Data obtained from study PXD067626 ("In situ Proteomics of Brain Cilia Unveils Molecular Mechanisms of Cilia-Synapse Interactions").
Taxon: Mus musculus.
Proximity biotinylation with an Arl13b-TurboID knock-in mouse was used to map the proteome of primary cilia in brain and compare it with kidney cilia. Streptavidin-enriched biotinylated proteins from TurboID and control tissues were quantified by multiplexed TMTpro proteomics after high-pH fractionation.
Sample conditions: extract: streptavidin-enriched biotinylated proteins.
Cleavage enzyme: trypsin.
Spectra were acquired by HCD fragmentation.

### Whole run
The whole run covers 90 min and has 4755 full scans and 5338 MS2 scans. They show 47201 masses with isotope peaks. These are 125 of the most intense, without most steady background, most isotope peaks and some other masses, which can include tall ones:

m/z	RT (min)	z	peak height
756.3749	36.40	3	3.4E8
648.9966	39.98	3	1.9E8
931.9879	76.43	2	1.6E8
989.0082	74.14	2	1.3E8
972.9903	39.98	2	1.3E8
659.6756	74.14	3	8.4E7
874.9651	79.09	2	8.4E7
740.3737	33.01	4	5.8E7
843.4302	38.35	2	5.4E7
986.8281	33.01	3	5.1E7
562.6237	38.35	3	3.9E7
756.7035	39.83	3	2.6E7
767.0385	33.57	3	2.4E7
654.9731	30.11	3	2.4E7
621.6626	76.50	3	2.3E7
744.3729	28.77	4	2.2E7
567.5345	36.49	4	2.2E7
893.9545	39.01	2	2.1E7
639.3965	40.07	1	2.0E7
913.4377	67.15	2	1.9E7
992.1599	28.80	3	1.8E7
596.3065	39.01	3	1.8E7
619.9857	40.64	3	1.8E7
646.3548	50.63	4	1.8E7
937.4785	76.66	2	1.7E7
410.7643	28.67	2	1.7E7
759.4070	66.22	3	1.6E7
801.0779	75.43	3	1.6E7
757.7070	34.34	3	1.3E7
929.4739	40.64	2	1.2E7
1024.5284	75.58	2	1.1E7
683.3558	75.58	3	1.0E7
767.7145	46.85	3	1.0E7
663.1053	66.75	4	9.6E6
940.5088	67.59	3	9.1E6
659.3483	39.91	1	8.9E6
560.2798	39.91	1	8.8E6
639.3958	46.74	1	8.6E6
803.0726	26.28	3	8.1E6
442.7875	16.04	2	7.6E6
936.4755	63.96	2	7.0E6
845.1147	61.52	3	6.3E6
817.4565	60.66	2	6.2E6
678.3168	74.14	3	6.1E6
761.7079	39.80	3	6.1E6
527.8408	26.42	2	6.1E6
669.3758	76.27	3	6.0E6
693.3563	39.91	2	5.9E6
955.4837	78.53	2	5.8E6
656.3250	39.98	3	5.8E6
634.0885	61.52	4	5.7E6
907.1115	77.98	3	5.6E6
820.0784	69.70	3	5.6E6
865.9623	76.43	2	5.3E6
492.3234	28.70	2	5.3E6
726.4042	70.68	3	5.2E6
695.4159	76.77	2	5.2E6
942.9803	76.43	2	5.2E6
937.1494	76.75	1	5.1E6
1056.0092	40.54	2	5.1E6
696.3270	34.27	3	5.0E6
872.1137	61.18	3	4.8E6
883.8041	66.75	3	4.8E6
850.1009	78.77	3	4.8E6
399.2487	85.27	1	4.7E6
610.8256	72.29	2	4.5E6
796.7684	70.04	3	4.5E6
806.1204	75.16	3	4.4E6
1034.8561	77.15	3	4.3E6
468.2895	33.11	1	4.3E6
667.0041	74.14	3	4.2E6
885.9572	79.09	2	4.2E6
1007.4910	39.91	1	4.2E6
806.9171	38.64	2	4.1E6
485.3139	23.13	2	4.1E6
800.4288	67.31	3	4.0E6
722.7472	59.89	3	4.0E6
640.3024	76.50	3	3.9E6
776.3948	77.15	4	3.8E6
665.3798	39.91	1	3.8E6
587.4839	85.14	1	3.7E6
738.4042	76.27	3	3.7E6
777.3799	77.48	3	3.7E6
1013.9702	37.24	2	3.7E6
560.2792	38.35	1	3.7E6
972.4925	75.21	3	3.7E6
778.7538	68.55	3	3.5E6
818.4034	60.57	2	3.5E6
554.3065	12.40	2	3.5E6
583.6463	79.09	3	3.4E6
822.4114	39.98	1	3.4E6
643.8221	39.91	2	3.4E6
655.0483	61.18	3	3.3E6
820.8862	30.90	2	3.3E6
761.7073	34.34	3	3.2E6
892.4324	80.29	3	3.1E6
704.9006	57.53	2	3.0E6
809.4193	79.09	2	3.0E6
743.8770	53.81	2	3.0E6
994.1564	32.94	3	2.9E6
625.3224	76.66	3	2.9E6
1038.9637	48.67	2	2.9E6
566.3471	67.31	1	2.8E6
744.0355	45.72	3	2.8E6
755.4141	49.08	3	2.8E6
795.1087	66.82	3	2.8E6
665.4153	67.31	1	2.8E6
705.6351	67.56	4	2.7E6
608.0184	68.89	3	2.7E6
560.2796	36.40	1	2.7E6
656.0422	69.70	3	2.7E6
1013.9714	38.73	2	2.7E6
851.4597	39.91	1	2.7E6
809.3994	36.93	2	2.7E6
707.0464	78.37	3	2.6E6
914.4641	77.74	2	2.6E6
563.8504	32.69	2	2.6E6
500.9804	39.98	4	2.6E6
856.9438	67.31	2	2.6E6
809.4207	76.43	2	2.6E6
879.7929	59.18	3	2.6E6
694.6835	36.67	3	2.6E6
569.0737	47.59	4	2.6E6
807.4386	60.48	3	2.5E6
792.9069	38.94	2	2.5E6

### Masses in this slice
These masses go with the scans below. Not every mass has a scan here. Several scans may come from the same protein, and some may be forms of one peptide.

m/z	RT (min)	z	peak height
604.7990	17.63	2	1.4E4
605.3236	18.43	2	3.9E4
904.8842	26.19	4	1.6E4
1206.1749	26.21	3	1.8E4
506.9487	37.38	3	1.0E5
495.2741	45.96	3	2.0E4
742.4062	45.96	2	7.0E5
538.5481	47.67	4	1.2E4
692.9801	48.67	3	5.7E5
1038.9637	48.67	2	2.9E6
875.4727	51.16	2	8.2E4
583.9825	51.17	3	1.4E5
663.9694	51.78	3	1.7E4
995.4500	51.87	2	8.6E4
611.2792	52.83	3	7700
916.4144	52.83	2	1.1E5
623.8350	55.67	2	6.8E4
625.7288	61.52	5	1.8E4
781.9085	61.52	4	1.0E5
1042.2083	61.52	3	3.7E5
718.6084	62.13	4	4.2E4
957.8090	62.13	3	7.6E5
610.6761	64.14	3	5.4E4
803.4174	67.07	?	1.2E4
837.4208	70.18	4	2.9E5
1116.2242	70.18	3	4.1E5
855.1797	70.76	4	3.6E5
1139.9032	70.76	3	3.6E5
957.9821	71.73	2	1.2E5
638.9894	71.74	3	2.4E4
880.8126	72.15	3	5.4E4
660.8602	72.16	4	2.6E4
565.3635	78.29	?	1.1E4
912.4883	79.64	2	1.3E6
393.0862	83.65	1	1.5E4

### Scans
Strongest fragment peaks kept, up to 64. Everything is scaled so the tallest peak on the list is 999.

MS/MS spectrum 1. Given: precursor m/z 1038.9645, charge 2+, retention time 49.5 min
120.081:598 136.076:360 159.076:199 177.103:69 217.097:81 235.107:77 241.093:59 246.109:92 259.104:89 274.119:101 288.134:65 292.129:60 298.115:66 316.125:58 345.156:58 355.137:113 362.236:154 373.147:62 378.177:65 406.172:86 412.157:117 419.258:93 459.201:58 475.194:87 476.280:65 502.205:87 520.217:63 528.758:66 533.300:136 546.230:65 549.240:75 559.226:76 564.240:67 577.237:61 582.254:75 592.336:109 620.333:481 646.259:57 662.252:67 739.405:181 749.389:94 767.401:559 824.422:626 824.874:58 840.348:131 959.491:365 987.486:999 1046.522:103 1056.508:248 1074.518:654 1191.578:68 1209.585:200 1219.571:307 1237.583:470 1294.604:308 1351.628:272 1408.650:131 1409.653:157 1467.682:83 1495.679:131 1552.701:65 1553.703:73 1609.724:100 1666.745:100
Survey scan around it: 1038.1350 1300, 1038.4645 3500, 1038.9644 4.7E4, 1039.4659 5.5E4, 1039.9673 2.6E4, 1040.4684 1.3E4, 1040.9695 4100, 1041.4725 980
Suggested sequence: [+304.2071]-GGGGSFGYSYGGGSGGGFSAS
Match probability: 99%
Other candidates: -
Labelled peaks: y7 (582.25), y11 (840.35), b1 (362.24), b2 (419.26), b3 (476.28), b4 (533.30), b5 (620.33), b6 (767.40), b7 (824.42), b8 (987.49), b9 (1074.52), b10 (1237.58), b11 (1294.60), b12 (1351.63), b13 (1408.65), b14 (1495.68), b15 (1552.70), b16 (1609.72), b17 (1666.75), y2-H2O (159.08), y3-H2O (246.11), y7-H2O (564.24), b6-H2O (749.39), b9-H2O (1056.51), b10-H2O (1219.57), a5 (592.34), a6 (739.41), a8 (959.49), a9 (1046.52), a10 (1209.59), a14 (1467.68), int SF-H2O (217.10), int SF (235.11), int GGGS (259.10), int GSF-H2O (274.12), int GSF (292.13), imm(F) (120.08), imm(Y) (136.08), b13 13C (1409.65), b15 13C (1553.70)

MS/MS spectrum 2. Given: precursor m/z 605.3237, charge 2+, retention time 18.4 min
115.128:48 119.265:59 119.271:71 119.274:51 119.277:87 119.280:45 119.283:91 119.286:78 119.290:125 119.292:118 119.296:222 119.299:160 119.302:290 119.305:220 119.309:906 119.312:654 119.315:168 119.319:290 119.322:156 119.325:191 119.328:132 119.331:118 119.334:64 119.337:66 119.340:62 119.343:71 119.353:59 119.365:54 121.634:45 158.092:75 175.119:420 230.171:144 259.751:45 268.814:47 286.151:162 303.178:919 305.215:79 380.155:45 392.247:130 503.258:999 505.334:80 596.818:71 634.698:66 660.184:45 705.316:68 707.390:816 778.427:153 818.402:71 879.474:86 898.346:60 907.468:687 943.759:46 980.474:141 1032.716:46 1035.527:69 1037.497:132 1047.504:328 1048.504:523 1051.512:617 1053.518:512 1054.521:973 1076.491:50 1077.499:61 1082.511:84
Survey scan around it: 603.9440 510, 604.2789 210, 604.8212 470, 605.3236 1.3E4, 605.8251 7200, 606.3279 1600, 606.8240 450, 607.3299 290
Suggested sequence: [+304.2071]-SISDAEQR
Match probability: 98%
Other candidates: -
Labelled peaks: y1 (175.12), y2 (303.18), y4 (503.26), y6 (705.32), y7 (818.40), b1 (392.25), b2 (505.33), b4 (707.39), b5 (778.43), b6 (907.47), b7 (1035.53), y1-NH3 (158.09), y2-NH3 (286.15), a6 (879.47), intact tag (305.22)

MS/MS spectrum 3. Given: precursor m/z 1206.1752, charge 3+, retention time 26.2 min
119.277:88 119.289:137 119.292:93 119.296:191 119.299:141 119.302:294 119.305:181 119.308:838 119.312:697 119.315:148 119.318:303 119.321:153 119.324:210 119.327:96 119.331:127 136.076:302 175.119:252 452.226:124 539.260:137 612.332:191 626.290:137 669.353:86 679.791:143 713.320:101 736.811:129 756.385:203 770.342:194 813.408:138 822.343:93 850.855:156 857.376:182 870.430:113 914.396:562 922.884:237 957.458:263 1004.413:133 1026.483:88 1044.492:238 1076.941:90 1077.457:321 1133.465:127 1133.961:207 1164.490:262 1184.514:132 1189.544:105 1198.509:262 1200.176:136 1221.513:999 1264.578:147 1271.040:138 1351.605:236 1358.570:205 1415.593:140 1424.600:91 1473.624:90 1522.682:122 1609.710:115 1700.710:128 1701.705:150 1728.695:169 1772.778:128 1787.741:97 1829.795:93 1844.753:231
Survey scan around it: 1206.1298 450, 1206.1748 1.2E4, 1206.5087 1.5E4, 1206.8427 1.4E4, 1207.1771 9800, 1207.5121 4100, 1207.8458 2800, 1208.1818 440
Suggested sequence: [+304.2071]-GSYGSGGSSYGSGGGSYGSGGGGGGHGSYGSGSSSGGYR
Match probability: 99%
Other candidates: -
Labelled peaks: y1 (175.12), y4 (452.23), y5 (539.26), y6 (626.29), y7 (713.32), y8 (770.34), y9 (857.38), y10 (914.40), y11 (1077.46), y12 (1164.49), y13 (1221.51), y14 (1358.57), y14^2 (679.79), y15 (1415.59), y16^2 (736.81), y19^2 (822.34), y20 (1700.71), y20^2 (850.86), y21 (1787.74), y22 (1844.75), y22^2 (922.88), y23^2 (1004.41), y27^2 (1133.47), b3 (612.33), b4 (669.35), b5 (756.39), b6 (813.41), b7 (870.43), b8 (957.46), b9 (1044.49), b11 (1264.58), b12 (1351.61), b15 (1522.68), b16 (1609.71), b17 (1772.78), b18 (1829.80), b26^2 (1198.51), b9-H2O (1026.48), b10-H2O (1189.54), p-H2O^3 (1200.18), imm(Y) (136.08), y27^2 13C (1133.96), y20 13C (1701.71)

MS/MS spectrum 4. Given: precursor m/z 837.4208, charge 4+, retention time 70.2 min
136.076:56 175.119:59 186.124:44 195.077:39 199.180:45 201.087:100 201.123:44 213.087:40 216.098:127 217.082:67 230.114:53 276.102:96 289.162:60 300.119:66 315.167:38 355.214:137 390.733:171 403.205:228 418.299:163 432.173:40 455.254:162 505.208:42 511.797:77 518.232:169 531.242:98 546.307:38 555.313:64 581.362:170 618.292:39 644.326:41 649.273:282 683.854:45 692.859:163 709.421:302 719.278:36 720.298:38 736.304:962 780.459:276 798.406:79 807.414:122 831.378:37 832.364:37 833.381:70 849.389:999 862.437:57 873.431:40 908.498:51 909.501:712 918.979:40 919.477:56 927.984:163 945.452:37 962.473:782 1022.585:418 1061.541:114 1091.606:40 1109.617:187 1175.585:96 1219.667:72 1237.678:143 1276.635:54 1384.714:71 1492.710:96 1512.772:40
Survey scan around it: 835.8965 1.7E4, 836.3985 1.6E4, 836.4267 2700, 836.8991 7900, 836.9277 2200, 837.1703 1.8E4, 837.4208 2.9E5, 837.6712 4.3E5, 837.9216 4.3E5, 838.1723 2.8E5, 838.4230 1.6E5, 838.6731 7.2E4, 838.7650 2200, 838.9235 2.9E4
Suggested sequence: [+304.2071]-LYQAELSQM[+15.9949]QTQISETNVILSMDNNR
Match probability: 99%
Other candidates: -
Labelled peaks: y1 (175.12), y2 (289.16), y3 (403.21), y4 (518.23), y5 (649.27), y6 (736.30), y7 (849.39), y8 (962.47), y9 (1061.54), y10 (1175.59), y11 (1276.64), y13 (1492.71), b1 (418.30), b2 (581.36), b3 (709.42), b4 (780.46), b5 (909.50), b6 (1022.59), b7 (1109.62), b8 (1237.68), b9 (1384.71), b10 (1512.77), y6-NH3 (719.28), y7-H2O (831.38), y7-NH3 (832.36), y8-NH3 (945.45), b7-H2O (1091.61), b8-H2O (1219.67), int AE (201.09), int LS (201.12), int SQ (216.10), int SE (217.08), int QT (230.11), int QM[+15.9949] (276.10), int TNV (315.17), int SETN (432.17), int QM[+15.9949]QT (505.21), imm(Y) (136.08)

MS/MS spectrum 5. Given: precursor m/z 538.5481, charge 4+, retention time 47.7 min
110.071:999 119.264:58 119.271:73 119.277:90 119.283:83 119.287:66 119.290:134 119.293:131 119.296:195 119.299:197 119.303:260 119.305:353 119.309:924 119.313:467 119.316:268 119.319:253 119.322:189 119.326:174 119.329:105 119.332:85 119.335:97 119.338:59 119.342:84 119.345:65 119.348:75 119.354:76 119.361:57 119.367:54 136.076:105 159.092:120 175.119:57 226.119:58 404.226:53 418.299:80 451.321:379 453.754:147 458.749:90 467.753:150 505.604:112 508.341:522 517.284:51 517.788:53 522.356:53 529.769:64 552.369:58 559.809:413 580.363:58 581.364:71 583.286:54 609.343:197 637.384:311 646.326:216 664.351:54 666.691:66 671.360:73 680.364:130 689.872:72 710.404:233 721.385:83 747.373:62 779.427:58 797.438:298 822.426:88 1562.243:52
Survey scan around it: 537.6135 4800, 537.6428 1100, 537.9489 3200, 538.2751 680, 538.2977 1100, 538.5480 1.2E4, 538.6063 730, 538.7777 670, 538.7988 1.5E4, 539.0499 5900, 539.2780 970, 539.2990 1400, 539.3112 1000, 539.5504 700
Suggested sequence: [+304.2071]-IYESHVGISSHEGK[+304.2071]
Match probability: 99%
Other candidates: -
Labelled peaks: y1 (451.32), y2 (508.34), y3 (637.38), y8^2 (559.81), y9^2 (609.34), y11^2 (721.39), b1 (418.30), b2 (581.36), b3 (710.40), b4 (797.44), b5^2 (467.75), b6^2 (517.28), b11^3 (505.60), b12^2 (822.43), b4-H2O (779.43), b5-H2O^2 (458.75), b10-H2O^2 (680.36), imm(H) (110.07), imm(Y) (136.08), b6^2 13C (517.79)

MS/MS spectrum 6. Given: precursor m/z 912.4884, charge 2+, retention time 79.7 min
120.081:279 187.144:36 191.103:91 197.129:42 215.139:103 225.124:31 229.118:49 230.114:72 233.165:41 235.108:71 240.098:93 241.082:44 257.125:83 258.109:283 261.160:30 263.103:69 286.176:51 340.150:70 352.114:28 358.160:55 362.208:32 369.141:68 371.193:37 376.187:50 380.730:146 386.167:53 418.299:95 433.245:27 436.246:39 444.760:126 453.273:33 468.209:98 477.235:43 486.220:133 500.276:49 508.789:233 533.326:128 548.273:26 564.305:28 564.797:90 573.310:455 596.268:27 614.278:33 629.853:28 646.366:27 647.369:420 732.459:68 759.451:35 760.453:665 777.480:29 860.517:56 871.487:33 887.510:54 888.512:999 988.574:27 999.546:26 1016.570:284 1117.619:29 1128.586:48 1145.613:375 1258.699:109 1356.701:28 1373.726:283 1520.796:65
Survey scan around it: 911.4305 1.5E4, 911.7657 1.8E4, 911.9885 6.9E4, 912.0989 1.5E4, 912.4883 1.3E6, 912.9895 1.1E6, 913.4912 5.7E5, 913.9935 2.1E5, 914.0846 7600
Suggested sequence: [+304.2071]-LDNLQQEIDFLTA
Match probability: 99%
Other candidates: -
Labelled peaks: y2 (191.10), b1 (418.30), b2 (533.33), b3 (647.37), b4 (760.45), b5 (888.51), b6 (1016.57), b7 (1145.61), b8 (1258.70), b9 (1373.73), b10 (1520.80), y3-H2O (286.18), y4-H2O (433.25), y5-H2O (548.27), b5-NH3 (871.49), b6-NH3 (999.55), b7-NH3 (1128.59), b9-NH3 (1356.70), a4 (732.46), a5 (860.52), a6 (988.57), a7 (1117.62), int LT-CO (187.14), int LT-H2O (197.13), int LT (215.14), int ID (229.12), int QE-CO (230.11), int FL-CO (233.17), int DF-CO (235.11), int QE-H2O (240.10), int QQ (257.13), int QE (258.11), int FL (261.16), int DF (263.10), int EID-H2O (340.15), int EID (358.16), int FLT (362.21), int QEI (371.19), int IDF (376.19), int QQE (386.17), int DFLT (477.24), int QEID (486.22), imm(F) (120.08)

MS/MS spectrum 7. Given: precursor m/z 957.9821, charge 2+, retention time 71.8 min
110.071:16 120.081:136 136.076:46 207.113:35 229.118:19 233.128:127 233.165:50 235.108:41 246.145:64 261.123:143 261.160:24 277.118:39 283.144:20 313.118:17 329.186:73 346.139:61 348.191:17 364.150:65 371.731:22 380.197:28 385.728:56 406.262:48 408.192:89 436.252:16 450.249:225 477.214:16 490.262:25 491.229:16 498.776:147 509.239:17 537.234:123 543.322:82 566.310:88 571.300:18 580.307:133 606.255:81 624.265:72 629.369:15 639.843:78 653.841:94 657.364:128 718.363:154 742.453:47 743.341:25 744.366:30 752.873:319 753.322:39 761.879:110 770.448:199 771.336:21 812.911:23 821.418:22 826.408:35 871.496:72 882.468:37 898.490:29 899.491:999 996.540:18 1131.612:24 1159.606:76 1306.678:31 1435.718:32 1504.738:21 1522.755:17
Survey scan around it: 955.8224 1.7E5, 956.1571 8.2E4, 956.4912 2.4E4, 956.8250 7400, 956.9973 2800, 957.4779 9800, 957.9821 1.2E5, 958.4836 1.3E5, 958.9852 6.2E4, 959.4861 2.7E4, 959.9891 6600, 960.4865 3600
Suggested sequence: [+304.2071]-THNLEPYFESFIN
Match probability: 99%
Other candidates: -
Labelled peaks: y2 (246.15), b1 (406.26), b2 (543.32), b3 (657.36), b4 (770.45), b5 (899.49), b6 (996.54), b6^2 (498.78), b7 (1159.61), b7^2 (580.31), b8 (1306.68), b8^2 (653.84), b9 (1435.72), b9^2 (718.36), b10 (1522.76), b10^2 (761.88), y2-NH3 (229.12), b5-NH3 (882.47), b6-NH3^2 (490.26), b7-H2O^2 (571.30), b10-H2O (1504.74), b10-H2O^2 (752.87), b11-H2O^2 (826.41), a3 (629.37), a4 (742.45), a5 (871.50), a7 (1131.61), int SF-CO (207.11), int PY-CO (233.13), int FI-CO (233.17), int SF (235.11), int PY (261.12), int FI (261.16), int FE (277.12), int FES-H2O (346.14), int SFI (348.19), int FES (364.15), int PYF (408.19), int EPYF (537.23), int PYFES (624.27), int PYFESF (771.34), imm(H) (110.07), imm(F) (120.08), imm(Y) (136.08)

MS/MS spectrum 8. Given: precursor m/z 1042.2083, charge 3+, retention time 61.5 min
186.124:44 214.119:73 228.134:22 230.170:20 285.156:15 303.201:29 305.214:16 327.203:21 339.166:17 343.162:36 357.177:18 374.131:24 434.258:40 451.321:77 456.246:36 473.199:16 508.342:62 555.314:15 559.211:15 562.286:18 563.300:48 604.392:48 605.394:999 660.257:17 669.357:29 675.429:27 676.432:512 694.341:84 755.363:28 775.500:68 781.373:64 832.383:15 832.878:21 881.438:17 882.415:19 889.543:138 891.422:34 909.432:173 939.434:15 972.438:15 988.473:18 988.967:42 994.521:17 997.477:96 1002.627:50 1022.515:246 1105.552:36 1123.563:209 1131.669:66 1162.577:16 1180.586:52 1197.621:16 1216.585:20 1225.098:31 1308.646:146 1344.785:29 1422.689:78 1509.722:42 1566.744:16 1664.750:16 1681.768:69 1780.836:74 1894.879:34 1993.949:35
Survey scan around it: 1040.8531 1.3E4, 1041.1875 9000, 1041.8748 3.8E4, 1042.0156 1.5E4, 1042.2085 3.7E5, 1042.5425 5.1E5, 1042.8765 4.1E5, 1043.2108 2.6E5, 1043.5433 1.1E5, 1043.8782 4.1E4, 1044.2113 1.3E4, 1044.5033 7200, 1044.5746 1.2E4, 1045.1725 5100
Suggested sequence: [+304.2071]-EEMSQLTGQNSGDVNVEINVAPGK[+304.2071]
Match probability: 99%
Other candidates: -
Labelled peaks: y1 (451.32), y2 (508.34), y3 (605.39), y3^2 (303.20), y4 (676.43), y5 (775.50), y6 (889.54), y7 (1002.63), y8 (1131.67), y10 (1344.79), b1 (434.26), b2 (563.30), b3 (694.34), b4 (781.37), b5 (909.43), b6 (1022.52), b7 (1123.56), b8 (1180.59), b9 (1308.65), b10 (1422.69), b11 (1509.72), b12 (1566.74), b13 (1681.77), b14 (1780.84), b15 (1894.88), b16 (1993.95), b5-H2O (891.42), b7-H2O (1105.55), b8-H2O (1162.58), b13-NH3 (1664.75), a5 (881.44), a6 (994.52), int VN-CO (186.12), int VN (214.12), int IN (228.13), int NVA (285.16), int INV (327.20), int EIN-H2O (339.17), int NVE (343.16), int EIN (357.18), int NSGD (374.13), int NVEI (456.25), intact tag (305.21)

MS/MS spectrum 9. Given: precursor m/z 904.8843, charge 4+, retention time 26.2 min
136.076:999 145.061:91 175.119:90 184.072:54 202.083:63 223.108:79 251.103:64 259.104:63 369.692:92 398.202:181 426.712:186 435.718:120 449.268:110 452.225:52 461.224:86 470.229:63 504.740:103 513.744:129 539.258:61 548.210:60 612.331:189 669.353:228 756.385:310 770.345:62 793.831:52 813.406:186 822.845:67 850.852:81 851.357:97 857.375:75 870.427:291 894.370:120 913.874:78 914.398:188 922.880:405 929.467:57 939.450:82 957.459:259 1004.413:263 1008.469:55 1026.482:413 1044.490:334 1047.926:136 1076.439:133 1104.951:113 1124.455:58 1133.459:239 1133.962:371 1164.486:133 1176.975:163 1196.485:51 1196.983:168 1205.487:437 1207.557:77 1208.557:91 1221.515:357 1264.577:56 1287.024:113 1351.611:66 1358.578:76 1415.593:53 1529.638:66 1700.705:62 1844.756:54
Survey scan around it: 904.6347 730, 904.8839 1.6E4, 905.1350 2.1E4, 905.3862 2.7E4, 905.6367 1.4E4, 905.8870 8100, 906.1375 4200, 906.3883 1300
The same neutral mass as scan 3, at another charge and at about the same time. The peaks in common include scan 3's y14, y15, y20, y20^2, y22, y22^2, y23^2 and y27^2.
Suggested sequence: [+304.2071]-GSYGSGGSSYGSGGGSYGSGGGGGGHGSYGSGSSSGGYR
Match probability: 99%
Other candidates: -
Labelled peaks: y1 (175.12), y4 (452.23), y5 (539.26), y8 (770.35), y9 (857.38), y10 (914.40), y12 (1164.49), y13 (1221.52), y14 (1358.58), y15 (1415.59), y17 (1529.64), y18^2 (793.83), y20 (1700.71), y20^2 (850.85), y21^2 (894.37), y22 (1844.76), y22^2 (922.88), y23^2 (1004.41), y24^2 (1047.93), y25^2 (1076.44), y26^2 (1104.95), y27^2 (1133.46), y28^2 (1176.98), y29^2 (1205.49), y30^2 (1287.02), b2 (449.27), b3 (612.33), b4 (669.35), b5 (756.39), b6 (813.41), b7 (870.43), b8 (957.46), b9 (1044.49), b10 (1207.56), b11 (1264.58), b12 (1351.61), y22-H2O^2 (913.87), y27-H2O^2 (1124.46), y29-H2O^2 (1196.49), y29-NH3^2 (1196.98), b8-H2O (939.45), b9-H2O (1026.48), a8 (929.47), int GS (145.06), int GSG-H2O (184.07), int GSG (202.08), int SY-CO (223.11), int SY (251.10), int GSGG (259.10), imm(Y) (136.08), y20^2 13C (851.36), y27^2 13C (1133.96), b10 13C (1208.56)

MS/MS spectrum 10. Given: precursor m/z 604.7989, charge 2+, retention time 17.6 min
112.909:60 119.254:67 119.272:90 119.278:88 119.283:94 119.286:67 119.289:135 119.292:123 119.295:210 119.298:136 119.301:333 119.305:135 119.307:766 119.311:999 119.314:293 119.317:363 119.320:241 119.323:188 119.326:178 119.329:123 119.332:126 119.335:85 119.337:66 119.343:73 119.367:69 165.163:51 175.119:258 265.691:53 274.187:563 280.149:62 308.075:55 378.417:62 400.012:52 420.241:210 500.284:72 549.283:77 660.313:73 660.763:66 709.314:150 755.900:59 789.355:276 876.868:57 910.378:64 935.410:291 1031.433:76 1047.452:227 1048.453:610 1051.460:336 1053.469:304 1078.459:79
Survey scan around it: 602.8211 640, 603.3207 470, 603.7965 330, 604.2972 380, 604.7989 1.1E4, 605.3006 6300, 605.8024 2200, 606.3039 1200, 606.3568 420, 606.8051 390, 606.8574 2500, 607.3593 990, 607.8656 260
Suggested sequence: [+304.2071]-DEC[+57.0215]PEVR
Match probability: 98%
Other candidates: -
Labelled peaks: y1 (175.12), y2 (274.19), y4 (500.28), y5 (660.31), y6 (789.36), b1 (420.24), b2 (549.28), b3 (709.31), b5 (935.41)

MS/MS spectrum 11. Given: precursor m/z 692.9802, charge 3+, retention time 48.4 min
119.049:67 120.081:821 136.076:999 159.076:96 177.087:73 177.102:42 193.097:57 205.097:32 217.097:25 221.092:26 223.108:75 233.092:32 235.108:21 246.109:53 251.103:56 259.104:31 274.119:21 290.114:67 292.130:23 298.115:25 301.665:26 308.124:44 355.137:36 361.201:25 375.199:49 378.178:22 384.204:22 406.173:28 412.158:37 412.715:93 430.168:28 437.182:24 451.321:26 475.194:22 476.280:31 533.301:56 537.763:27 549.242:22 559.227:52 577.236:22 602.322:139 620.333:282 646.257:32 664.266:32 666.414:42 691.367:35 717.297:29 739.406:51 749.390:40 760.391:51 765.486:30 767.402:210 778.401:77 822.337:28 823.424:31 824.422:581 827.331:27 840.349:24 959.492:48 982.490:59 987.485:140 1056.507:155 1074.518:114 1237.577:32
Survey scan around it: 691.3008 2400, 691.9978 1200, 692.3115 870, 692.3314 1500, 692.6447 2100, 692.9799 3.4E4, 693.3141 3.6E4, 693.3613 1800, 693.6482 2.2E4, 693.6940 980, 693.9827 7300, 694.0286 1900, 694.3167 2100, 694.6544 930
Same neutral mass as scan 1, in a different charge state. Shared peaks include scan 1's b4, b5, b6, b7, b8, b9, b10 and y11.
Suggested sequence: [+304.2071]-GGGGSFGYSYGGGSGGGFSAS
Match probability: 90%
Other candidates: -
Labelled peaks: y2 (177.09), y11 (840.35), b3 (476.28), b4 (533.30), b5 (620.33), b6 (767.40), b7 (824.42), b8 (987.49), b9 (1074.52), b10 (1237.58), y2-H2O (159.08), y3-H2O (246.11), y11-H2O (822.34), b5-H2O (602.32), b6-H2O (749.39), b9-H2O (1056.51), a6 (739.41), a8 (959.49), int FG-CO (177.10), int GY-CO (193.10), int FG (205.10), int SF-H2O (217.10), int GY (221.09), int YS-CO (223.11), int YS-H2O (233.09), int SF (235.11), int YS (251.10), int GGGS (259.10), int GSF-H2O (274.12), int GYS-H2O (290.11), int GSF (292.13), int GYS (308.12), imm(F) (120.08), imm(Y) (136.08)

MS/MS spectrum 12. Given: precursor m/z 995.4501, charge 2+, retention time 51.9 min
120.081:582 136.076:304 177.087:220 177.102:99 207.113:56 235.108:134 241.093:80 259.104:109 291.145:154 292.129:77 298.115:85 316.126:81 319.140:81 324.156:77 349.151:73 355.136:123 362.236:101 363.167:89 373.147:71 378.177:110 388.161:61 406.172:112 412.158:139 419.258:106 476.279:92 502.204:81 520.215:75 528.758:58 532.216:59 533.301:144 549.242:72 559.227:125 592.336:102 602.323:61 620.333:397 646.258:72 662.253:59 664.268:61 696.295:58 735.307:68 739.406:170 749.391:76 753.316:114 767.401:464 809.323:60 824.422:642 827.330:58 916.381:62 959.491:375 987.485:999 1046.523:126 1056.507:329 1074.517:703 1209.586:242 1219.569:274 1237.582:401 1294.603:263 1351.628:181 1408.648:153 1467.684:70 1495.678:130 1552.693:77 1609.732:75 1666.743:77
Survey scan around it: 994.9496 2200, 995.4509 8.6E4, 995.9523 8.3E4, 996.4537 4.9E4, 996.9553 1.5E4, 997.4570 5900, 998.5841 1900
Against scan 1, this peptide measures about 87.03 Da lighter. Recurring here: scan 1's b10, b11, b12, b13, b14, b15, b16 and b17. Moved by the same mass: that scan's y11 to 753.32 (y10 here).
Suggested sequence: [+304.2071]-GGGGSFGYSYGGGSGGGFSA
Match probability: 99%
Other candidates: -
Labelled peaks: y2 (177.09), y3 (324.16), y9 (696.30), y10 (753.32), y11 (916.38), b1 (362.24), b2 (419.26), b3 (476.28), b4 (533.30), b5 (620.33), b6 (767.40), b7 (824.42), b8 (987.49), b9 (1074.52), b10 (1237.58), b11 (1294.60), b12 (1351.63), b13 (1408.65), b14 (1495.68), b15 (1552.69), b16 (1609.73), b17 (1666.74), y4-H2O (363.17), y10-H2O (735.31), b5-H2O (602.32), b6-H2O (749.39), b9-H2O (1056.51), b10-H2O (1219.57), a5 (592.34), a6 (739.41), a8 (959.49), a9 (1046.52), a10 (1209.59), a14 (1467.68), int SF-CO (207.11), int SF (235.11), int GGGS (259.10), int GSF (292.13), int GGGF (319.14), int GGSF (349.15), imm(F) (120.08), imm(Y) (136.08)

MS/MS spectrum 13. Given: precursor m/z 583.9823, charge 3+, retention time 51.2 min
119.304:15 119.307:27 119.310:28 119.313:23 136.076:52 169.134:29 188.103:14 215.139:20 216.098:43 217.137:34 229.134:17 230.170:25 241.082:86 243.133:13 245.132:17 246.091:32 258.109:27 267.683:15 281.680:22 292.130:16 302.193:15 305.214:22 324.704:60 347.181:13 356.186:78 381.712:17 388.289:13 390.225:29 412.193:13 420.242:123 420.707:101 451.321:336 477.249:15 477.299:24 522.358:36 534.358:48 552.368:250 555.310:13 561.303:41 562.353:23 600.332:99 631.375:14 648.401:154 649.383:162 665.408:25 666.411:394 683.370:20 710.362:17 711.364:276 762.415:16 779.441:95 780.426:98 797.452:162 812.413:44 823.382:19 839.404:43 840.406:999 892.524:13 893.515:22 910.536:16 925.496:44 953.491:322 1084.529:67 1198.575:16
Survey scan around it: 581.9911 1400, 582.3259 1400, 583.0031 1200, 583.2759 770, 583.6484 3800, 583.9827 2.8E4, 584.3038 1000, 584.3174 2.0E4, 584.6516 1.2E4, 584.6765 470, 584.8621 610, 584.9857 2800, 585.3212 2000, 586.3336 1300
Suggested sequence: [+304.2071]-DYQELMNTK[+304.2071]
Match probability: 99%
Other candidates: -
Labelled peaks: y1 (451.32), y2 (552.37), y3 (666.41), y4 (797.45), y5 (910.54), b1 (420.24), b3 (711.36), b4 (840.41), b5 (953.49), b6 (1084.53), b7 (1198.58), y2-H2O (534.36), y2-H2O^2 (267.68), y3-H2O (648.40), y3-NH3 (649.38), y3-H2O^2 (324.70), y4-H2O (779.44), y4-NH3 (780.43), y4-H2O^2 (390.23), y5-H2O (892.52), y5-NH3 (893.52), b4-NH3 (823.38), a2 (555.31), a3 (683.37), a4 (812.41), a5 (925.50), int NT-CO (188.10), int EL-CO (215.14), int NT (216.10), int LM-CO (217.14), int EL (243.13), int LM (245.13), int MN (246.09), int QE (258.11), int YQ (292.13), imm(Y) (136.08), intact tag (305.21)

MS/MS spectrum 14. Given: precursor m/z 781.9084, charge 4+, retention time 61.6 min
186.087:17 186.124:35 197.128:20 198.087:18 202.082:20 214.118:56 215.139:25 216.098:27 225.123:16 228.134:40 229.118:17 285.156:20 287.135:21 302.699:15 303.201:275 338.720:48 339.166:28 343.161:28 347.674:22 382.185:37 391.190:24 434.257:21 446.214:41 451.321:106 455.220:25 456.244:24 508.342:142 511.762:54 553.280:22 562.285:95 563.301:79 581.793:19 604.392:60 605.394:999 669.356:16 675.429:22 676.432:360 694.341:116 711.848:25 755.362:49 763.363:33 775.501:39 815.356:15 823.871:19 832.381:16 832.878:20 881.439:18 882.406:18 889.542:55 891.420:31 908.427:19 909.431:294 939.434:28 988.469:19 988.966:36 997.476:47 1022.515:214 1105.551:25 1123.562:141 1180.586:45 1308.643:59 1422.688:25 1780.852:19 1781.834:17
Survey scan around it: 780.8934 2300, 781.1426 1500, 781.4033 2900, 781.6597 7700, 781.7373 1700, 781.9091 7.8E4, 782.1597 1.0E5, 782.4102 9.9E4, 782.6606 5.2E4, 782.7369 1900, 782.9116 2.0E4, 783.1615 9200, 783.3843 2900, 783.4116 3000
Same neutral mass as scan 8, in a different charge state and at about the same time. The peaks in common include scan 8's b10, y1, y2, y3, y3^2, y4, y5 and y6.
Suggested sequence: [+304.2071]-EEMSQLTGQNSGDVNVEINVAPGK[+304.2071]
Match probability: 99%
Other candidates: -
Labelled peaks: y1 (451.32), y2 (508.34), y3 (605.39), y3^2 (303.20), y4 (676.43), y4^2 (338.72), y5 (775.50), y6 (889.54), b1 (434.26), b2 (563.30), b3 (694.34), b5 (909.43), b6 (1022.52), b7 (1123.56), b8 (1180.59), b9 (1308.64), b10 (1422.69), b4-H2O (763.36), b5-H2O (891.42), b7-H2O (1105.55), a5 (881.44), int GQ (186.09), int VN-CO (186.12), int LT-H2O (197.13), int SQ-H2O (198.09), int NS (202.08), int VN (214.12), int LT (215.14), int SQ (216.10), int IN (228.13), int VE (229.12), int NVA (285.16), int TGQ (287.14), int NVE (343.16), int NVEI (456.24)

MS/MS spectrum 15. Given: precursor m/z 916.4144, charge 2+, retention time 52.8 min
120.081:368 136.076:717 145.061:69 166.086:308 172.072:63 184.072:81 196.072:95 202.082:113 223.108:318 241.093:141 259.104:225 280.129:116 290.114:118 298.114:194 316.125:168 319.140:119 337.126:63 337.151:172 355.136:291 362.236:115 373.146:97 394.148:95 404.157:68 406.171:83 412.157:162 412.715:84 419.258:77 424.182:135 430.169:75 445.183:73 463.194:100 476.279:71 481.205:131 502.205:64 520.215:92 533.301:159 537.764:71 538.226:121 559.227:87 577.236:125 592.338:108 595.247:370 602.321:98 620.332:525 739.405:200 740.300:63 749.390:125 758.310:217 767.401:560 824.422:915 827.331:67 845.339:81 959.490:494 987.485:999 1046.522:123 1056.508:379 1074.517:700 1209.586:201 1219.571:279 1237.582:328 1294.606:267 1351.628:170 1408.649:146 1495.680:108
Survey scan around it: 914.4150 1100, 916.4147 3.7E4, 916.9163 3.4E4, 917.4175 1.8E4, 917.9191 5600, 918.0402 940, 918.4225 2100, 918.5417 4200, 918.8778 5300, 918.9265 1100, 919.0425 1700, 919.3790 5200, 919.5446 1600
Relative to scan 12, this peptide measures about 158.07 Da lighter. The peaks in common include that scan's b7, b8, b9, b10, b11, b12, b13 and b14. Shifted by that mass: that scan's y3 to 166.09 (y1 here), y9 to 538.23 (y7 here), y10 to 595.25 (y8 here), y11 to 758.31 (y9 here).
Suggested sequence: [+304.2071]-GGGGSFGYSYGGGSGGGF
Match probability: 99%
Other candidates: -
Labelled peaks: y1 (166.09), y2 (223.11), y3 (280.13), y4 (337.15), y5 (424.18), y6 (481.21), y7 (538.23), y8 (595.25), y9 (758.31), y10 (845.34), b1 (362.24), b2 (419.26), b3 (476.28), b4 (533.30), b5 (620.33), b6 (767.40), b7 (824.42), b8 (987.49), b9 (1074.52), b10 (1237.58), b11 (1294.61), b12 (1351.63), b13 (1408.65), b14 (1495.68), y4-H2O (319.14), y5-H2O (406.17), y6-H2O (463.19), y7-H2O (520.22), y8-H2O (577.24), y9-H2O (740.30), y10-H2O (827.33), b5-H2O (602.32), b6-H2O (749.39), b9-H2O (1056.51), b10-H2O (1219.57), a5 (592.34), a6 (739.41), a8 (959.49), a9 (1046.52), a10 (1209.59), int GS (145.06), int GGG (172.07), int GGS-H2O (184.07), int GGS (202.08), int GGGS (259.10), imm(F) (120.08), imm(Y) (136.08)

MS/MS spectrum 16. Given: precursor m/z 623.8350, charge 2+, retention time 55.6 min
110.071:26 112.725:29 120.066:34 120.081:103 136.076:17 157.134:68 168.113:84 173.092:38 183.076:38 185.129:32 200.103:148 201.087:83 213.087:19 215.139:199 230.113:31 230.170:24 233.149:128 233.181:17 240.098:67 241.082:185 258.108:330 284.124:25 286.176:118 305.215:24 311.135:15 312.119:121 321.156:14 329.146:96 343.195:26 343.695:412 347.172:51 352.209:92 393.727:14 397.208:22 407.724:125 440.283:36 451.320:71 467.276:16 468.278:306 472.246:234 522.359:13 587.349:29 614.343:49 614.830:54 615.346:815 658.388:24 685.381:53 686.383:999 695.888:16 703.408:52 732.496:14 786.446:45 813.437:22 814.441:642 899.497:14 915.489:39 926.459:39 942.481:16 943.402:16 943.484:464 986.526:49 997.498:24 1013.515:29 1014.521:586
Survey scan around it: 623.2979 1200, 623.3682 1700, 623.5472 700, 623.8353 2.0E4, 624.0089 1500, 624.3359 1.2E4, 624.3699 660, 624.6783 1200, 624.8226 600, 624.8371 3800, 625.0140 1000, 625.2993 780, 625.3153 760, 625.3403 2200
Suggested sequence: [+304.2071]-YFAQEALT
Match probability: 99%
Other candidates: -
Labelled peaks: y1 (120.07), y2 (233.15), b1 (468.28), b2 (615.35), b3 (686.38), b4 (814.44), b5 (943.48), b6 (1014.52), y2-H2O (215.14), y3-H2O (286.18), b5-NH3 (926.46), b6-NH3 (997.50), a1 (440.28), a2 (587.35), a3 (658.39), a4 (786.45), a5 (915.49), a6 (986.53), p-H2O^2 (614.83), int AL-CO (157.13), int EA-CO (173.09), int EA-H2O (183.08), int AL (185.13), int AQ (200.10), int EA (201.09), int QE-CO (230.11), int QE-H2O (240.10), int QE (258.11), int AQE-H2O (311.14), int AQE (329.15), int FAQ (347.17), imm(F) (120.08), imm(Y) (136.08), intact tag (305.22)

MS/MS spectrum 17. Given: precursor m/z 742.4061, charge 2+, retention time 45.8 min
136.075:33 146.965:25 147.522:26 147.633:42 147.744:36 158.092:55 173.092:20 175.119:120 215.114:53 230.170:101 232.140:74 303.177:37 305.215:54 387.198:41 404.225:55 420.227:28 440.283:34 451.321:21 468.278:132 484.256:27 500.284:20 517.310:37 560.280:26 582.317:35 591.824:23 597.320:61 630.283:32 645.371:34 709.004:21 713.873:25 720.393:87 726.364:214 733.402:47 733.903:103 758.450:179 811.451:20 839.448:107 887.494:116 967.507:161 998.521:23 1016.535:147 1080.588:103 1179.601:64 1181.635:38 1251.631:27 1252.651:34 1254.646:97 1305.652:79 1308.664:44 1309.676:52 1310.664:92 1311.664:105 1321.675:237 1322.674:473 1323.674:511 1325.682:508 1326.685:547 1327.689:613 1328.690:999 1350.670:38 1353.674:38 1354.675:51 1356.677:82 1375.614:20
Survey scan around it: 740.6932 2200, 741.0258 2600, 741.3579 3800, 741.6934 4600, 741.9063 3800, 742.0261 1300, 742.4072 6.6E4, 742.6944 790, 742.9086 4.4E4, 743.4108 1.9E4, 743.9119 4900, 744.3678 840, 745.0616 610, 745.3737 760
Suggested sequence: [+304.2071]-YEELQITAGR
Match probability: 99%
Other candidates: -
Labelled peaks: y1 (175.12), y2 (232.14), y3 (303.18), y4 (404.23), y5 (517.31), y6 (645.37), y7 (758.45), y8 (887.49), y9 (1016.54), b1 (468.28), b2 (597.32), b3 (726.36), b4 (839.45), b5 (967.51), b6 (1080.59), b7 (1181.64), y1-NH3 (158.09), y2-NH3 (215.11), y4-NH3 (387.20), y5-NH3 (500.28), y9-H2O (998.52), a1 (440.28), a4 (811.45), p-H2O^2 (733.40), imm(Y) (136.08), intact tag (305.22)

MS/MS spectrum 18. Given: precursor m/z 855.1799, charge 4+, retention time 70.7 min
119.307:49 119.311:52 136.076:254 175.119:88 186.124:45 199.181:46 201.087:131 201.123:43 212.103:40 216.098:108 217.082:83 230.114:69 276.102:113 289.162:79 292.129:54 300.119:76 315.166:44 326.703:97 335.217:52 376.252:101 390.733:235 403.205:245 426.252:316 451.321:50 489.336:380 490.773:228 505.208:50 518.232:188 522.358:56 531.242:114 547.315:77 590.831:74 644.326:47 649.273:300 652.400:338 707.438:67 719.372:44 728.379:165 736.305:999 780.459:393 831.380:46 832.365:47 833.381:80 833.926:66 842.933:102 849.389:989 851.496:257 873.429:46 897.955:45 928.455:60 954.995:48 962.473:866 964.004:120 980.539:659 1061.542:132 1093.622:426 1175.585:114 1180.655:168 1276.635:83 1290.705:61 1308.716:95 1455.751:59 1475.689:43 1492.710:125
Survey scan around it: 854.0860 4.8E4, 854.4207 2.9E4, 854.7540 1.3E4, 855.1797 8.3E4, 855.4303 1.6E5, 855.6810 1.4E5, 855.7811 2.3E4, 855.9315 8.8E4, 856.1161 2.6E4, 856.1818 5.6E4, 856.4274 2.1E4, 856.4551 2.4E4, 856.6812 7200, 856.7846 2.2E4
Compared with scan 4, this peptide measures about 71.04 Da heavier. The peaks in common include scan 4's y5, y6, y7, y8, y9, y10, y11 and y13. Moved by the same mass: that scan's b1 to 489.34 (b2 here), b2 to 652.40 (b3 here), b3 to 780.46 (b4 here), b4 to 851.50 (b5 here), b5 to 980.54 (b6 here).
Suggested sequence: [+304.2071]-ALYQAELSQM[+15.9949]QTQISETNVILSMDNNR
Match probability: 99%
Other candidates: -
Labelled peaks: y1 (175.12), y2 (289.16), y3 (403.21), y4 (518.23), y5 (649.27), y6 (736.31), y7 (849.39), y8 (962.47), y9 (1061.54), y10 (1175.59), y11 (1276.64), y13 (1492.71), b1 (376.25), b2 (489.34), b3 (652.40), b4 (780.46), b5 (851.50), b6 (980.54), b7 (1093.62), b8 (1180.66), b9 (1308.72), b10 (1455.75), y7-H2O (831.38), y7-NH3 (832.37), y13-NH3 (1475.69), b9-H2O (1290.71), int AE (201.09), int LS (201.12), int QT-H2O (212.10), int SQ (216.10), int SE (217.08), int QT (230.11), int QM[+15.9949] (276.10), int YQ (292.13), int TNV (315.17), int QM[+15.9949]QT (505.21), imm(Y) (136.08)

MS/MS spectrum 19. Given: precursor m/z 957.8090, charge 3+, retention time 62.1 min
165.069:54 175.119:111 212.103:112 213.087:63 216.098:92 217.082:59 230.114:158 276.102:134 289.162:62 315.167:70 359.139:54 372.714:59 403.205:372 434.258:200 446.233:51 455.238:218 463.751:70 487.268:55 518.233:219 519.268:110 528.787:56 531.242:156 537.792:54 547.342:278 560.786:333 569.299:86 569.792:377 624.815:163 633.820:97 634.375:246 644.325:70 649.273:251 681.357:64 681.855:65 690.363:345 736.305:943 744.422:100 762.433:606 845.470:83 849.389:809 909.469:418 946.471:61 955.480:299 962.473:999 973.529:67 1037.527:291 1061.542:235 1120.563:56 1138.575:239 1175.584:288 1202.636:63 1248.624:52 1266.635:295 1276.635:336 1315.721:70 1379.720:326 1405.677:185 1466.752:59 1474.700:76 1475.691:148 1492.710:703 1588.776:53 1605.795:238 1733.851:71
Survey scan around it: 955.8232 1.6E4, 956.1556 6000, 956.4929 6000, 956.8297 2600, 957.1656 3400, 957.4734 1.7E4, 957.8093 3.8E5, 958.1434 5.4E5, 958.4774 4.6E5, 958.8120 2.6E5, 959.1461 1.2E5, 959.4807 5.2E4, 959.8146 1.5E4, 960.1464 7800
Against scan 4, the neutral mass is about 475.25 Da lighter. Shared peaks include scan 4's y5, y6, y7, y8, y9, y10, y11 and y13. Shifted by that mass: that scan's b5 to 434.26 (b1 here), b6 to 547.34 (b2 here), b7 to 634.38 (b3 here), b8 to 762.43 (b4 here), b9 to 909.47 (b5 here).
Suggested sequence: [+304.2071]-ELSQM[+15.9949]QTQISETNVILSMDNNR
Match probability: 99%
Other candidates: -
Labelled peaks: y1 (175.12), y2 (289.16), y3 (403.21), y4 (518.23), y5 (649.27), y6 (736.31), y7 (849.39), y8 (962.47), y9 (1061.54), y10 (1175.58), y11 (1276.64), y12 (1405.68), y13 (1492.71), y14 (1605.80), y15 (1733.85), b1 (434.26), b2 (547.34), b3 (634.38), b4 (762.43), b5 (909.47), b6 (1037.53), b7 (1138.58), b8 (1266.64), b9 (1379.72), b10 (1466.75), y13-H2O (1474.70), y13-NH3 (1475.69), y14-NH3 (1588.78), b4-H2O (744.42), b5-CH4SO (845.47), b6-CH4SO (973.53), b7-H2O (1120.56), b8-CH4SO (1202.64), b8-H2O (1248.62), b9-CH4SO (1315.72), int QT-H2O (212.10), int SQ (216.10), int SE (217.08), int QT (230.11), int QM[+15.9949] (276.10), int TNV (315.17)

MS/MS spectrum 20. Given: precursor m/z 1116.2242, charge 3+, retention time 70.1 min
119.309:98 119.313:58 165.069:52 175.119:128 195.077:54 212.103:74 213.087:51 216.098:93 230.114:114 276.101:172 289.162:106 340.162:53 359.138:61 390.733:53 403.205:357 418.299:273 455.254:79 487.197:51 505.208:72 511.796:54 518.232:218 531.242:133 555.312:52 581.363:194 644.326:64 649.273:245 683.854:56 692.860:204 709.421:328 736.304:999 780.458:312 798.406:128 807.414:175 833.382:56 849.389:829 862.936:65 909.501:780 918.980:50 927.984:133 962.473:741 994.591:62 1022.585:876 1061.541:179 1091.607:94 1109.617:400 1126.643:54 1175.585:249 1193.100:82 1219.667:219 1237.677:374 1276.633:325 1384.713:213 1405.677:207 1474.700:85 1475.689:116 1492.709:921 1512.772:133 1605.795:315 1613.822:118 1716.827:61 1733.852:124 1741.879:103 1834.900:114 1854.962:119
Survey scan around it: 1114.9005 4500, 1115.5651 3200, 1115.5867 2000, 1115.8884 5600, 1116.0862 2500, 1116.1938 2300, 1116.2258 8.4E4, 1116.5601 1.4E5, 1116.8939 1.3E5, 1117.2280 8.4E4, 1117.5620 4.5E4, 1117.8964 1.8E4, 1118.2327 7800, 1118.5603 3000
Same neutral mass as scan 4, in a different charge state and at about the same time. The peaks in common include that scan's y5, y6, y7, y8, y9, y10, y11 and y13.
Suggested sequence: [+304.2071]-LYQAELSQM[+15.9949]QTQISETNVILSMDNNR
Match probability: 99%
Other candidates: -
Labelled peaks: y1 (175.12), y2 (289.16), y3 (403.21), y4 (518.23), y5 (649.27), y6 (736.30), y7 (849.39), y8 (962.47), y9 (1061.54), y10 (1175.59), y11 (1276.63), y12 (1405.68), y13 (1492.71), y14 (1605.80), y15 (1733.85), y16 (1834.90), b1 (418.30), b2 (581.36), b3 (709.42), b4 (780.46), b5 (909.50), b6 (1022.59), b7 (1109.62), b8 (1237.68), b9 (1384.71), b10 (1512.77), b11 (1613.82), b12 (1741.88), b13 (1854.96), y13-H2O (1474.70), y13-NH3 (1475.69), y15-NH3 (1716.83), b7-H2O (1091.61), b8-H2O (1219.67), a6 (994.59), int QT-H2O (212.10), int SQ (216.10), int QT (230.11), int QM[+15.9949] (276.10), int QM[+15.9949]QT (505.21)

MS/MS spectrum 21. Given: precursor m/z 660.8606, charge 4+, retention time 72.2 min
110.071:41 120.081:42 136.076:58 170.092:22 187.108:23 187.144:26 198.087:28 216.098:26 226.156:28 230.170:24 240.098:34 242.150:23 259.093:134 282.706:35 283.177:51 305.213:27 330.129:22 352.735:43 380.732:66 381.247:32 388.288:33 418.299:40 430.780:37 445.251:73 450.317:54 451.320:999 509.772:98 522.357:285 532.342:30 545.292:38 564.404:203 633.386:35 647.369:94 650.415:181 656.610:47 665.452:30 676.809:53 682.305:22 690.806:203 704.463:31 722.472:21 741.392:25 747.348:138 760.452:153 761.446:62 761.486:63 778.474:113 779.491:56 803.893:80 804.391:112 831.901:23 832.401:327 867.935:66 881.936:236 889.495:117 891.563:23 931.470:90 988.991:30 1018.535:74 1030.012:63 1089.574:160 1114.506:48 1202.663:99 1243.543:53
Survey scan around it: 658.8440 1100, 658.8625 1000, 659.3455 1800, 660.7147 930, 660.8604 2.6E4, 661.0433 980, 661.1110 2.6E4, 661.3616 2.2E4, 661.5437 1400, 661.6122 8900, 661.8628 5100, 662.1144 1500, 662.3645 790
Suggested sequence: [+304.2071]-IC[+57.0215]YEEDEHILGVVGGTLK[+304.2071]
Match probability: 99%
Other candidates: -
Labelled peaks: y1 (451.32), y2 (564.40), y2^2 (282.71), y3 (665.45), y4 (722.47), y5 (779.49), b1 (418.30), b3 (741.39), b6 (1114.51), b7 (1243.54), b8^2 (690.81), b9^2 (747.35), b10^2 (803.89), b11^2 (832.40), b12^2 (881.94), b13^2 (931.47), y4-H2O (704.46), y4-H2O^2 (352.74), y5-H2O (761.49), y5-H2O^2 (381.25), y6-H2O^2 (430.78), b16-H2O^2 (1030.01), p-NH3^4 (656.61), int GGT-H2O (198.09), int GGT (216.10), int EE (259.09), imm(H) (110.07), imm(Y) (136.08), intact tag (305.21), b10^2 13C (804.39)

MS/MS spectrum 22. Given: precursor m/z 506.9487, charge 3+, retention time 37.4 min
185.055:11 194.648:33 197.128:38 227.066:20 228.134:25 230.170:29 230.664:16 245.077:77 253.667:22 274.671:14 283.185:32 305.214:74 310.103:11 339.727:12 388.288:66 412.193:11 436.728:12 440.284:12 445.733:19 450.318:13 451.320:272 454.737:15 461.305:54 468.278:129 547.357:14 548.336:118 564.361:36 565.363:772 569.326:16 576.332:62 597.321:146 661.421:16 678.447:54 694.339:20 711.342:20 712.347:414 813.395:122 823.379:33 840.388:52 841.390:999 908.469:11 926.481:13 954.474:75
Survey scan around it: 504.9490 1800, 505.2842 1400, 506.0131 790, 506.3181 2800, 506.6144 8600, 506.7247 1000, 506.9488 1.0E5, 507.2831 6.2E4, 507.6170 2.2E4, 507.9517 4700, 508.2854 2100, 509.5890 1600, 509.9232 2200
Suggested sequence: [+304.2071]-YEDEINK[+304.2071]
Match probability: 99%
Other candidates: -
Labelled peaks: y1 (451.32), y2 (565.36), y2^2 (283.19), y3 (678.45), y3^2 (339.73), b1 (468.28), b2 (597.32), b3 (712.35), b4 (841.39), b5 (954.47), y2-H2O (547.36), y2-NH3 (548.34), y2-NH3^2 (274.67), y3-NH3 (661.42), b3-H2O (694.34), b4-H2O (823.38), a1 (440.28), a2 (569.33), a4 (813.40), a5 (926.48), int ED-H2O (227.07), int IN (228.13), int ED (245.08), intact tag (305.21)

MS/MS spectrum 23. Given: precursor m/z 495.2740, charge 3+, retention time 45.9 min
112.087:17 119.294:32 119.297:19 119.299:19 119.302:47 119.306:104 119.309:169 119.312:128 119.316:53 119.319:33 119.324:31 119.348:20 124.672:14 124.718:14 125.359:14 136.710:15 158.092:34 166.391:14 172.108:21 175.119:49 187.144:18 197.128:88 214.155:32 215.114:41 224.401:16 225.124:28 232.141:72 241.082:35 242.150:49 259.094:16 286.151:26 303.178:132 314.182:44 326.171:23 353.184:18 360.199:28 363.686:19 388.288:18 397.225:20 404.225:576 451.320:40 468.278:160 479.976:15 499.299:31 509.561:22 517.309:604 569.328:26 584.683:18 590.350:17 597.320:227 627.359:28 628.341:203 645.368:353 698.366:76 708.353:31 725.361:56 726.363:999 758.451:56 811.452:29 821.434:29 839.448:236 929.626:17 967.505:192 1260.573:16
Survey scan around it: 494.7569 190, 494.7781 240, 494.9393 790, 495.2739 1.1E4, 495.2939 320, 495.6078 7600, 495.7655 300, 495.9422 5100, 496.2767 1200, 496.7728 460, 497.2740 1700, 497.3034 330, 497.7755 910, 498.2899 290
The same neutral mass as scan 17, at another charge and at about the same time. Shared peaks include scan 17's b5, y1, y2, y3, y4, y5, y6 and y7.
Suggested sequence: [+304.2071]-YEELQITAGR
Match probability: 99%
Other candidates: -
Labelled peaks: y1 (175.12), y2 (232.14), y3 (303.18), y4 (404.23), y5 (517.31), y6 (645.37), y7 (758.45), b1 (468.28), b2 (597.32), b3 (726.36), b4 (839.45), b5 (967.51), y1-NH3 (158.09), y2-NH3 (215.11), y3-NH3 (286.15), y5-H2O (499.30), y6-H2O (627.36), y6-NH3 (628.34), y6-H2O^2 (314.18), b3-H2O (708.35), b4-H2O (821.43), a2 (569.33), a3 (698.37), a4 (811.45), int LQ-CO (214.16), int EE-H2O (241.08), int LQ (242.15), int EE (259.09), imm(R-NH3) (112.09)

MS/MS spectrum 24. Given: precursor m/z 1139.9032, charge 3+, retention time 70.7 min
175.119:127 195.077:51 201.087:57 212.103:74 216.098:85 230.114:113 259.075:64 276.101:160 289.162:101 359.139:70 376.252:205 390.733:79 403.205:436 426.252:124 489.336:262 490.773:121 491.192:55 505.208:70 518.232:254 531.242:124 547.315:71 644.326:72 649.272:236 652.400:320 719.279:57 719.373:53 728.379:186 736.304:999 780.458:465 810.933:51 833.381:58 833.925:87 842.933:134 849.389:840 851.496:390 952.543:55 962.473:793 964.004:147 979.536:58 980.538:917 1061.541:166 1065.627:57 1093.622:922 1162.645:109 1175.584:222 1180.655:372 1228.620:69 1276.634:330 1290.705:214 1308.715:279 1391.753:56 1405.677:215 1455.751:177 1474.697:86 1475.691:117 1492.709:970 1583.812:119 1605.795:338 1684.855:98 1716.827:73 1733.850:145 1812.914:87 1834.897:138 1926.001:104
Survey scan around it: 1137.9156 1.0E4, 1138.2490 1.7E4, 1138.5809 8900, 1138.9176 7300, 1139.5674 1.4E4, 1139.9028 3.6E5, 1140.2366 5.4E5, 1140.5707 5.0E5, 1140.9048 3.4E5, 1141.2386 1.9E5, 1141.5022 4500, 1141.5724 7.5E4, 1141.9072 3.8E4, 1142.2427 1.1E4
The same neutral mass as scan 18, at another charge and at about the same time. The peaks in common include that scan's y5, y6, y7, y8, y9, y10, y11 and y13.
Suggested sequence: [+304.2071]-ALYQAELSQM[+15.9949]QTQISETNVILSMDNNR
Match probability: 99%
Other candidates: -
Labelled peaks: y1 (175.12), y2 (289.16), y3 (403.21), y4 (518.23), y5 (649.27), y6 (736.30), y7 (849.39), y8 (962.47), y9 (1061.54), y10 (1175.58), y11 (1276.63), y12 (1405.68), y13 (1492.71), y14 (1605.80), y15 (1733.85), y16 (1834.90), b1 (376.25), b2 (489.34), b3 (652.40), b4 (780.46), b5 (851.50), b6 (980.54), b7 (1093.62), b8 (1180.66), b9 (1308.72), b10 (1455.75), b11 (1583.81), b12 (1684.86), b13 (1812.91), b14 (1926.00), y6-NH3 (719.28), y13-H2O (1474.70), y13-NH3 (1475.69), y15-NH3 (1716.83), b8-H2O (1162.65), b9-H2O (1290.71), b10-CH4SO (1391.75), a6 (952.54), a7 (1065.63), int AE (201.09), int QT-H2O (212.10), int SQ (216.10), int QT (230.11), int QM[+15.9949] (276.10), int SQM[+15.9949]Q (491.19), int QM[+15.9949]QT (505.21)

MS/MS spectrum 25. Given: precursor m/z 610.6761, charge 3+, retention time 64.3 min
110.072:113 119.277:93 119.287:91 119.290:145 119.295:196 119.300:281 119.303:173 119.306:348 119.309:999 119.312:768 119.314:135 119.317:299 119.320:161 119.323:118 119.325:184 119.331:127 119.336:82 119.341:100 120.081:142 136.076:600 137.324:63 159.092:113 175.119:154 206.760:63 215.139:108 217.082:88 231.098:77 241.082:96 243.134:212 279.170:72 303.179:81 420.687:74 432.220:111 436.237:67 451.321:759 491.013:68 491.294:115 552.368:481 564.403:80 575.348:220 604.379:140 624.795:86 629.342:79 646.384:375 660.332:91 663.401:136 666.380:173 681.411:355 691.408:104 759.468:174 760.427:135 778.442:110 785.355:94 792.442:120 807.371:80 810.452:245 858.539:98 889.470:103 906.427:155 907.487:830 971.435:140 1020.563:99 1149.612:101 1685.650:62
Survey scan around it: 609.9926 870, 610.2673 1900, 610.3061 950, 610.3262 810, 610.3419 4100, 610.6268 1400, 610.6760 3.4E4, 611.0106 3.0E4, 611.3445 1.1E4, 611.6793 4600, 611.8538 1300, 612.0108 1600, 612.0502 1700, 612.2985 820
Suggested sequence: [+304.2071]-WLSSEIEETK[+304.2071]
Match probability: 99%
Other candidates: -
Labelled peaks: y1 (451.32), y2 (552.37), y3 (681.41), y4 (810.45), b1 (491.29), b2 (604.38), b3 (691.41), b4 (778.44), b5 (907.49), b6 (1020.56), b7 (1149.61), y3-H2O (663.40), y4-H2O (792.44), b4-H2O (760.43), b5-H2O (889.47), imm(W) (159.09)

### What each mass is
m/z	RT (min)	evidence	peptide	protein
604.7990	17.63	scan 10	[+304.2071]-DEC[+57.0215]PEVR	Ppp2r1a (or a close relative)
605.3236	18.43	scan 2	[+304.2071]-SISDAEQR	KRT1 of Homo sapiens (or a close relative), a contaminant
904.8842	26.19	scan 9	[+304.2071]-GSYGSGGSSYGSGGGSYGSGGGGGGHGSYGSGSSSGGYR	KRT1 of Homo sapiens (or a close relative), a contaminant
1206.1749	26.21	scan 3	[+304.2071]-GSYGSGGSSYGSGGGSYGSGGGGGGHGSYGSGSSSGGYR	KRT1 of Homo sapiens (or a close relative), a contaminant
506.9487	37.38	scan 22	[+304.2071]-YEDEINK[+304.2071]	KRT1 of Homo sapiens (or a close relative), a contaminant
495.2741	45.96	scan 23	[+304.2071]-YEELQITAGR	KRT1 of Homo sapiens (or a close relative), a contaminant
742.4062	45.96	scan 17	[+304.2071]-YEELQITAGR	KRT1 of Homo sapiens (or a close relative), a contaminant
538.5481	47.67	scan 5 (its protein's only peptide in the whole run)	[+304.2071]-IYESHVGISSHEGK[+304.2071]	Gbe1 (rests on one peptide)
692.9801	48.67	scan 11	[+304.2071]-GGGGSFGYSYGGGSGGGFSAS	KRT9 of Homo sapiens (or a close relative), a contaminant
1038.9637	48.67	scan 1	[+304.2071]-GGGGSFGYSYGGGSGGGFSAS	KRT9 of Homo sapiens (or a close relative), a contaminant
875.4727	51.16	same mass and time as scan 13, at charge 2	[+304.2071]-DYQELMNTK[+304.2071]	KRT1 of Homo sapiens (or a close relative), a contaminant
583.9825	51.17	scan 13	[+304.2071]-DYQELMNTK[+304.2071]	KRT1 of Homo sapiens (or a close relative), a contaminant
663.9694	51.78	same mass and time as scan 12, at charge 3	[+304.2071]-GGGGSFGYSYGGGSGGGFSA	KRT9 of Homo sapiens (or a close relative), a contaminant
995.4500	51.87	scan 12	[+304.2071]-GGGGSFGYSYGGGSGGGFSA	KRT9 of Homo sapiens (or a close relative), a contaminant
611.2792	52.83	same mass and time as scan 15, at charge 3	[+304.2071]-GGGGSFGYSYGGGSGGGF	KRT9 of Homo sapiens (or a close relative), a contaminant
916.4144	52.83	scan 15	[+304.2071]-GGGGSFGYSYGGGSGGGF	KRT9 of Homo sapiens (or a close relative), a contaminant
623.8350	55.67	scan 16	[+304.2071]-YFAQEALT	Ppp2r1a
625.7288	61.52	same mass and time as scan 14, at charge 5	[+304.2071]-EEMSQLTGQNSGDVNVEINVAPGK[+304.2071]	KRT9 of Homo sapiens (or a close relative), a contaminant
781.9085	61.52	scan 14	[+304.2071]-EEMSQLTGQNSGDVNVEINVAPGK[+304.2071]	KRT9 of Homo sapiens (or a close relative), a contaminant
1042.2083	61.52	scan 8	[+304.2071]-EEMSQLTGQNSGDVNVEINVAPGK[+304.2071]	KRT9 of Homo sapiens (or a close relative), a contaminant
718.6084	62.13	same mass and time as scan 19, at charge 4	[+304.2071]-ELSQM[+15.9949]QTQISETNVILSMDNNR	KRT1 of Homo sapiens (or a close relative), a contaminant
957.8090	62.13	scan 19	[+304.2071]-ELSQM[+15.9949]QTQISETNVILSMDNNR	KRT1 of Homo sapiens (or a close relative), a contaminant
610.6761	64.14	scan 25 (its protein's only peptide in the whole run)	[+304.2071]-WLSSEIEETK[+304.2071]	Ndufa9 (rests on one peptide)
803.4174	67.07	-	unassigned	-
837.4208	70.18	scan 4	[+304.2071]-LYQAELSQM[+15.9949]QTQISETNVILSMDNNR	KRT1 of Homo sapiens (or a close relative), a contaminant
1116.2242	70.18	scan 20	[+304.2071]-LYQAELSQM[+15.9949]QTQISETNVILSMDNNR	KRT1 of Homo sapiens (or a close relative), a contaminant
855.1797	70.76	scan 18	[+304.2071]-ALYQAELSQM[+15.9949]QTQISETNVILSMDNNR	KRT1 of Homo sapiens (or a close relative), a contaminant
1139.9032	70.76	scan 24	[+304.2071]-ALYQAELSQM[+15.9949]QTQISETNVILSMDNNR	KRT1 of Homo sapiens (or a close relative), a contaminant
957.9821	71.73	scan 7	[+304.2071]-THNLEPYFESFIN	KRT1 of Homo sapiens (or a close relative), a contaminant
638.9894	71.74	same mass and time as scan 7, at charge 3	[+304.2071]-THNLEPYFESFIN	KRT1 of Homo sapiens (or a close relative), a contaminant
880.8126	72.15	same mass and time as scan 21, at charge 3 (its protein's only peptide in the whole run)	[+304.2071]-IC[+57.0215]YEEDEHILGVVGGTLK[+304.2071]	Gucy1a1 (rests on one peptide)
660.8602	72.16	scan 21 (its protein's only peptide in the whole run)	[+304.2071]-IC[+57.0215]YEEDEHILGVVGGTLK[+304.2071]	Gucy1a1 (rests on one peptide)
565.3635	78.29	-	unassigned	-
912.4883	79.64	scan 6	[+304.2071]-LDNLQQEIDFLTA	KRT1 of Homo sapiens (or a close relative), a contaminant
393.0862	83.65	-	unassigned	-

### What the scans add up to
- Scans 1, 8, 11, 12, 14 and 15: 4 peptides of Keratin, type I cytoskeletal 9 (KRT9, P35527, Homo sapiens), a common contaminant. These scans cover residues 64-84 and 294-317 of its 623 residues.
- Scans 2, 3, 4, 6, 7, 9, 13, 17, 18, 19, 20, 22, 23 and 24: 10 peptides of Keratin, type II cytoskeletal 1 (KRT1, P04264, Homo sapiens), a common contaminant. These scans cover residues 224-236, 270-276, 305-343, 377-386, 425-432, 464-472 and 550-588 of its 644 residues. 1 of the peptides could also come from a close relative.
- Scans 10 and 16: 2 peptides of Serine/threonine-protein phosphatase 2A 65 kDa regulatory subunit A alpha isoform (Ppp2r1a, Q76MZ3). These scans cover residues 375-381 and 577-584 of its 589 residues. 1 of the peptides could also come from a close relative.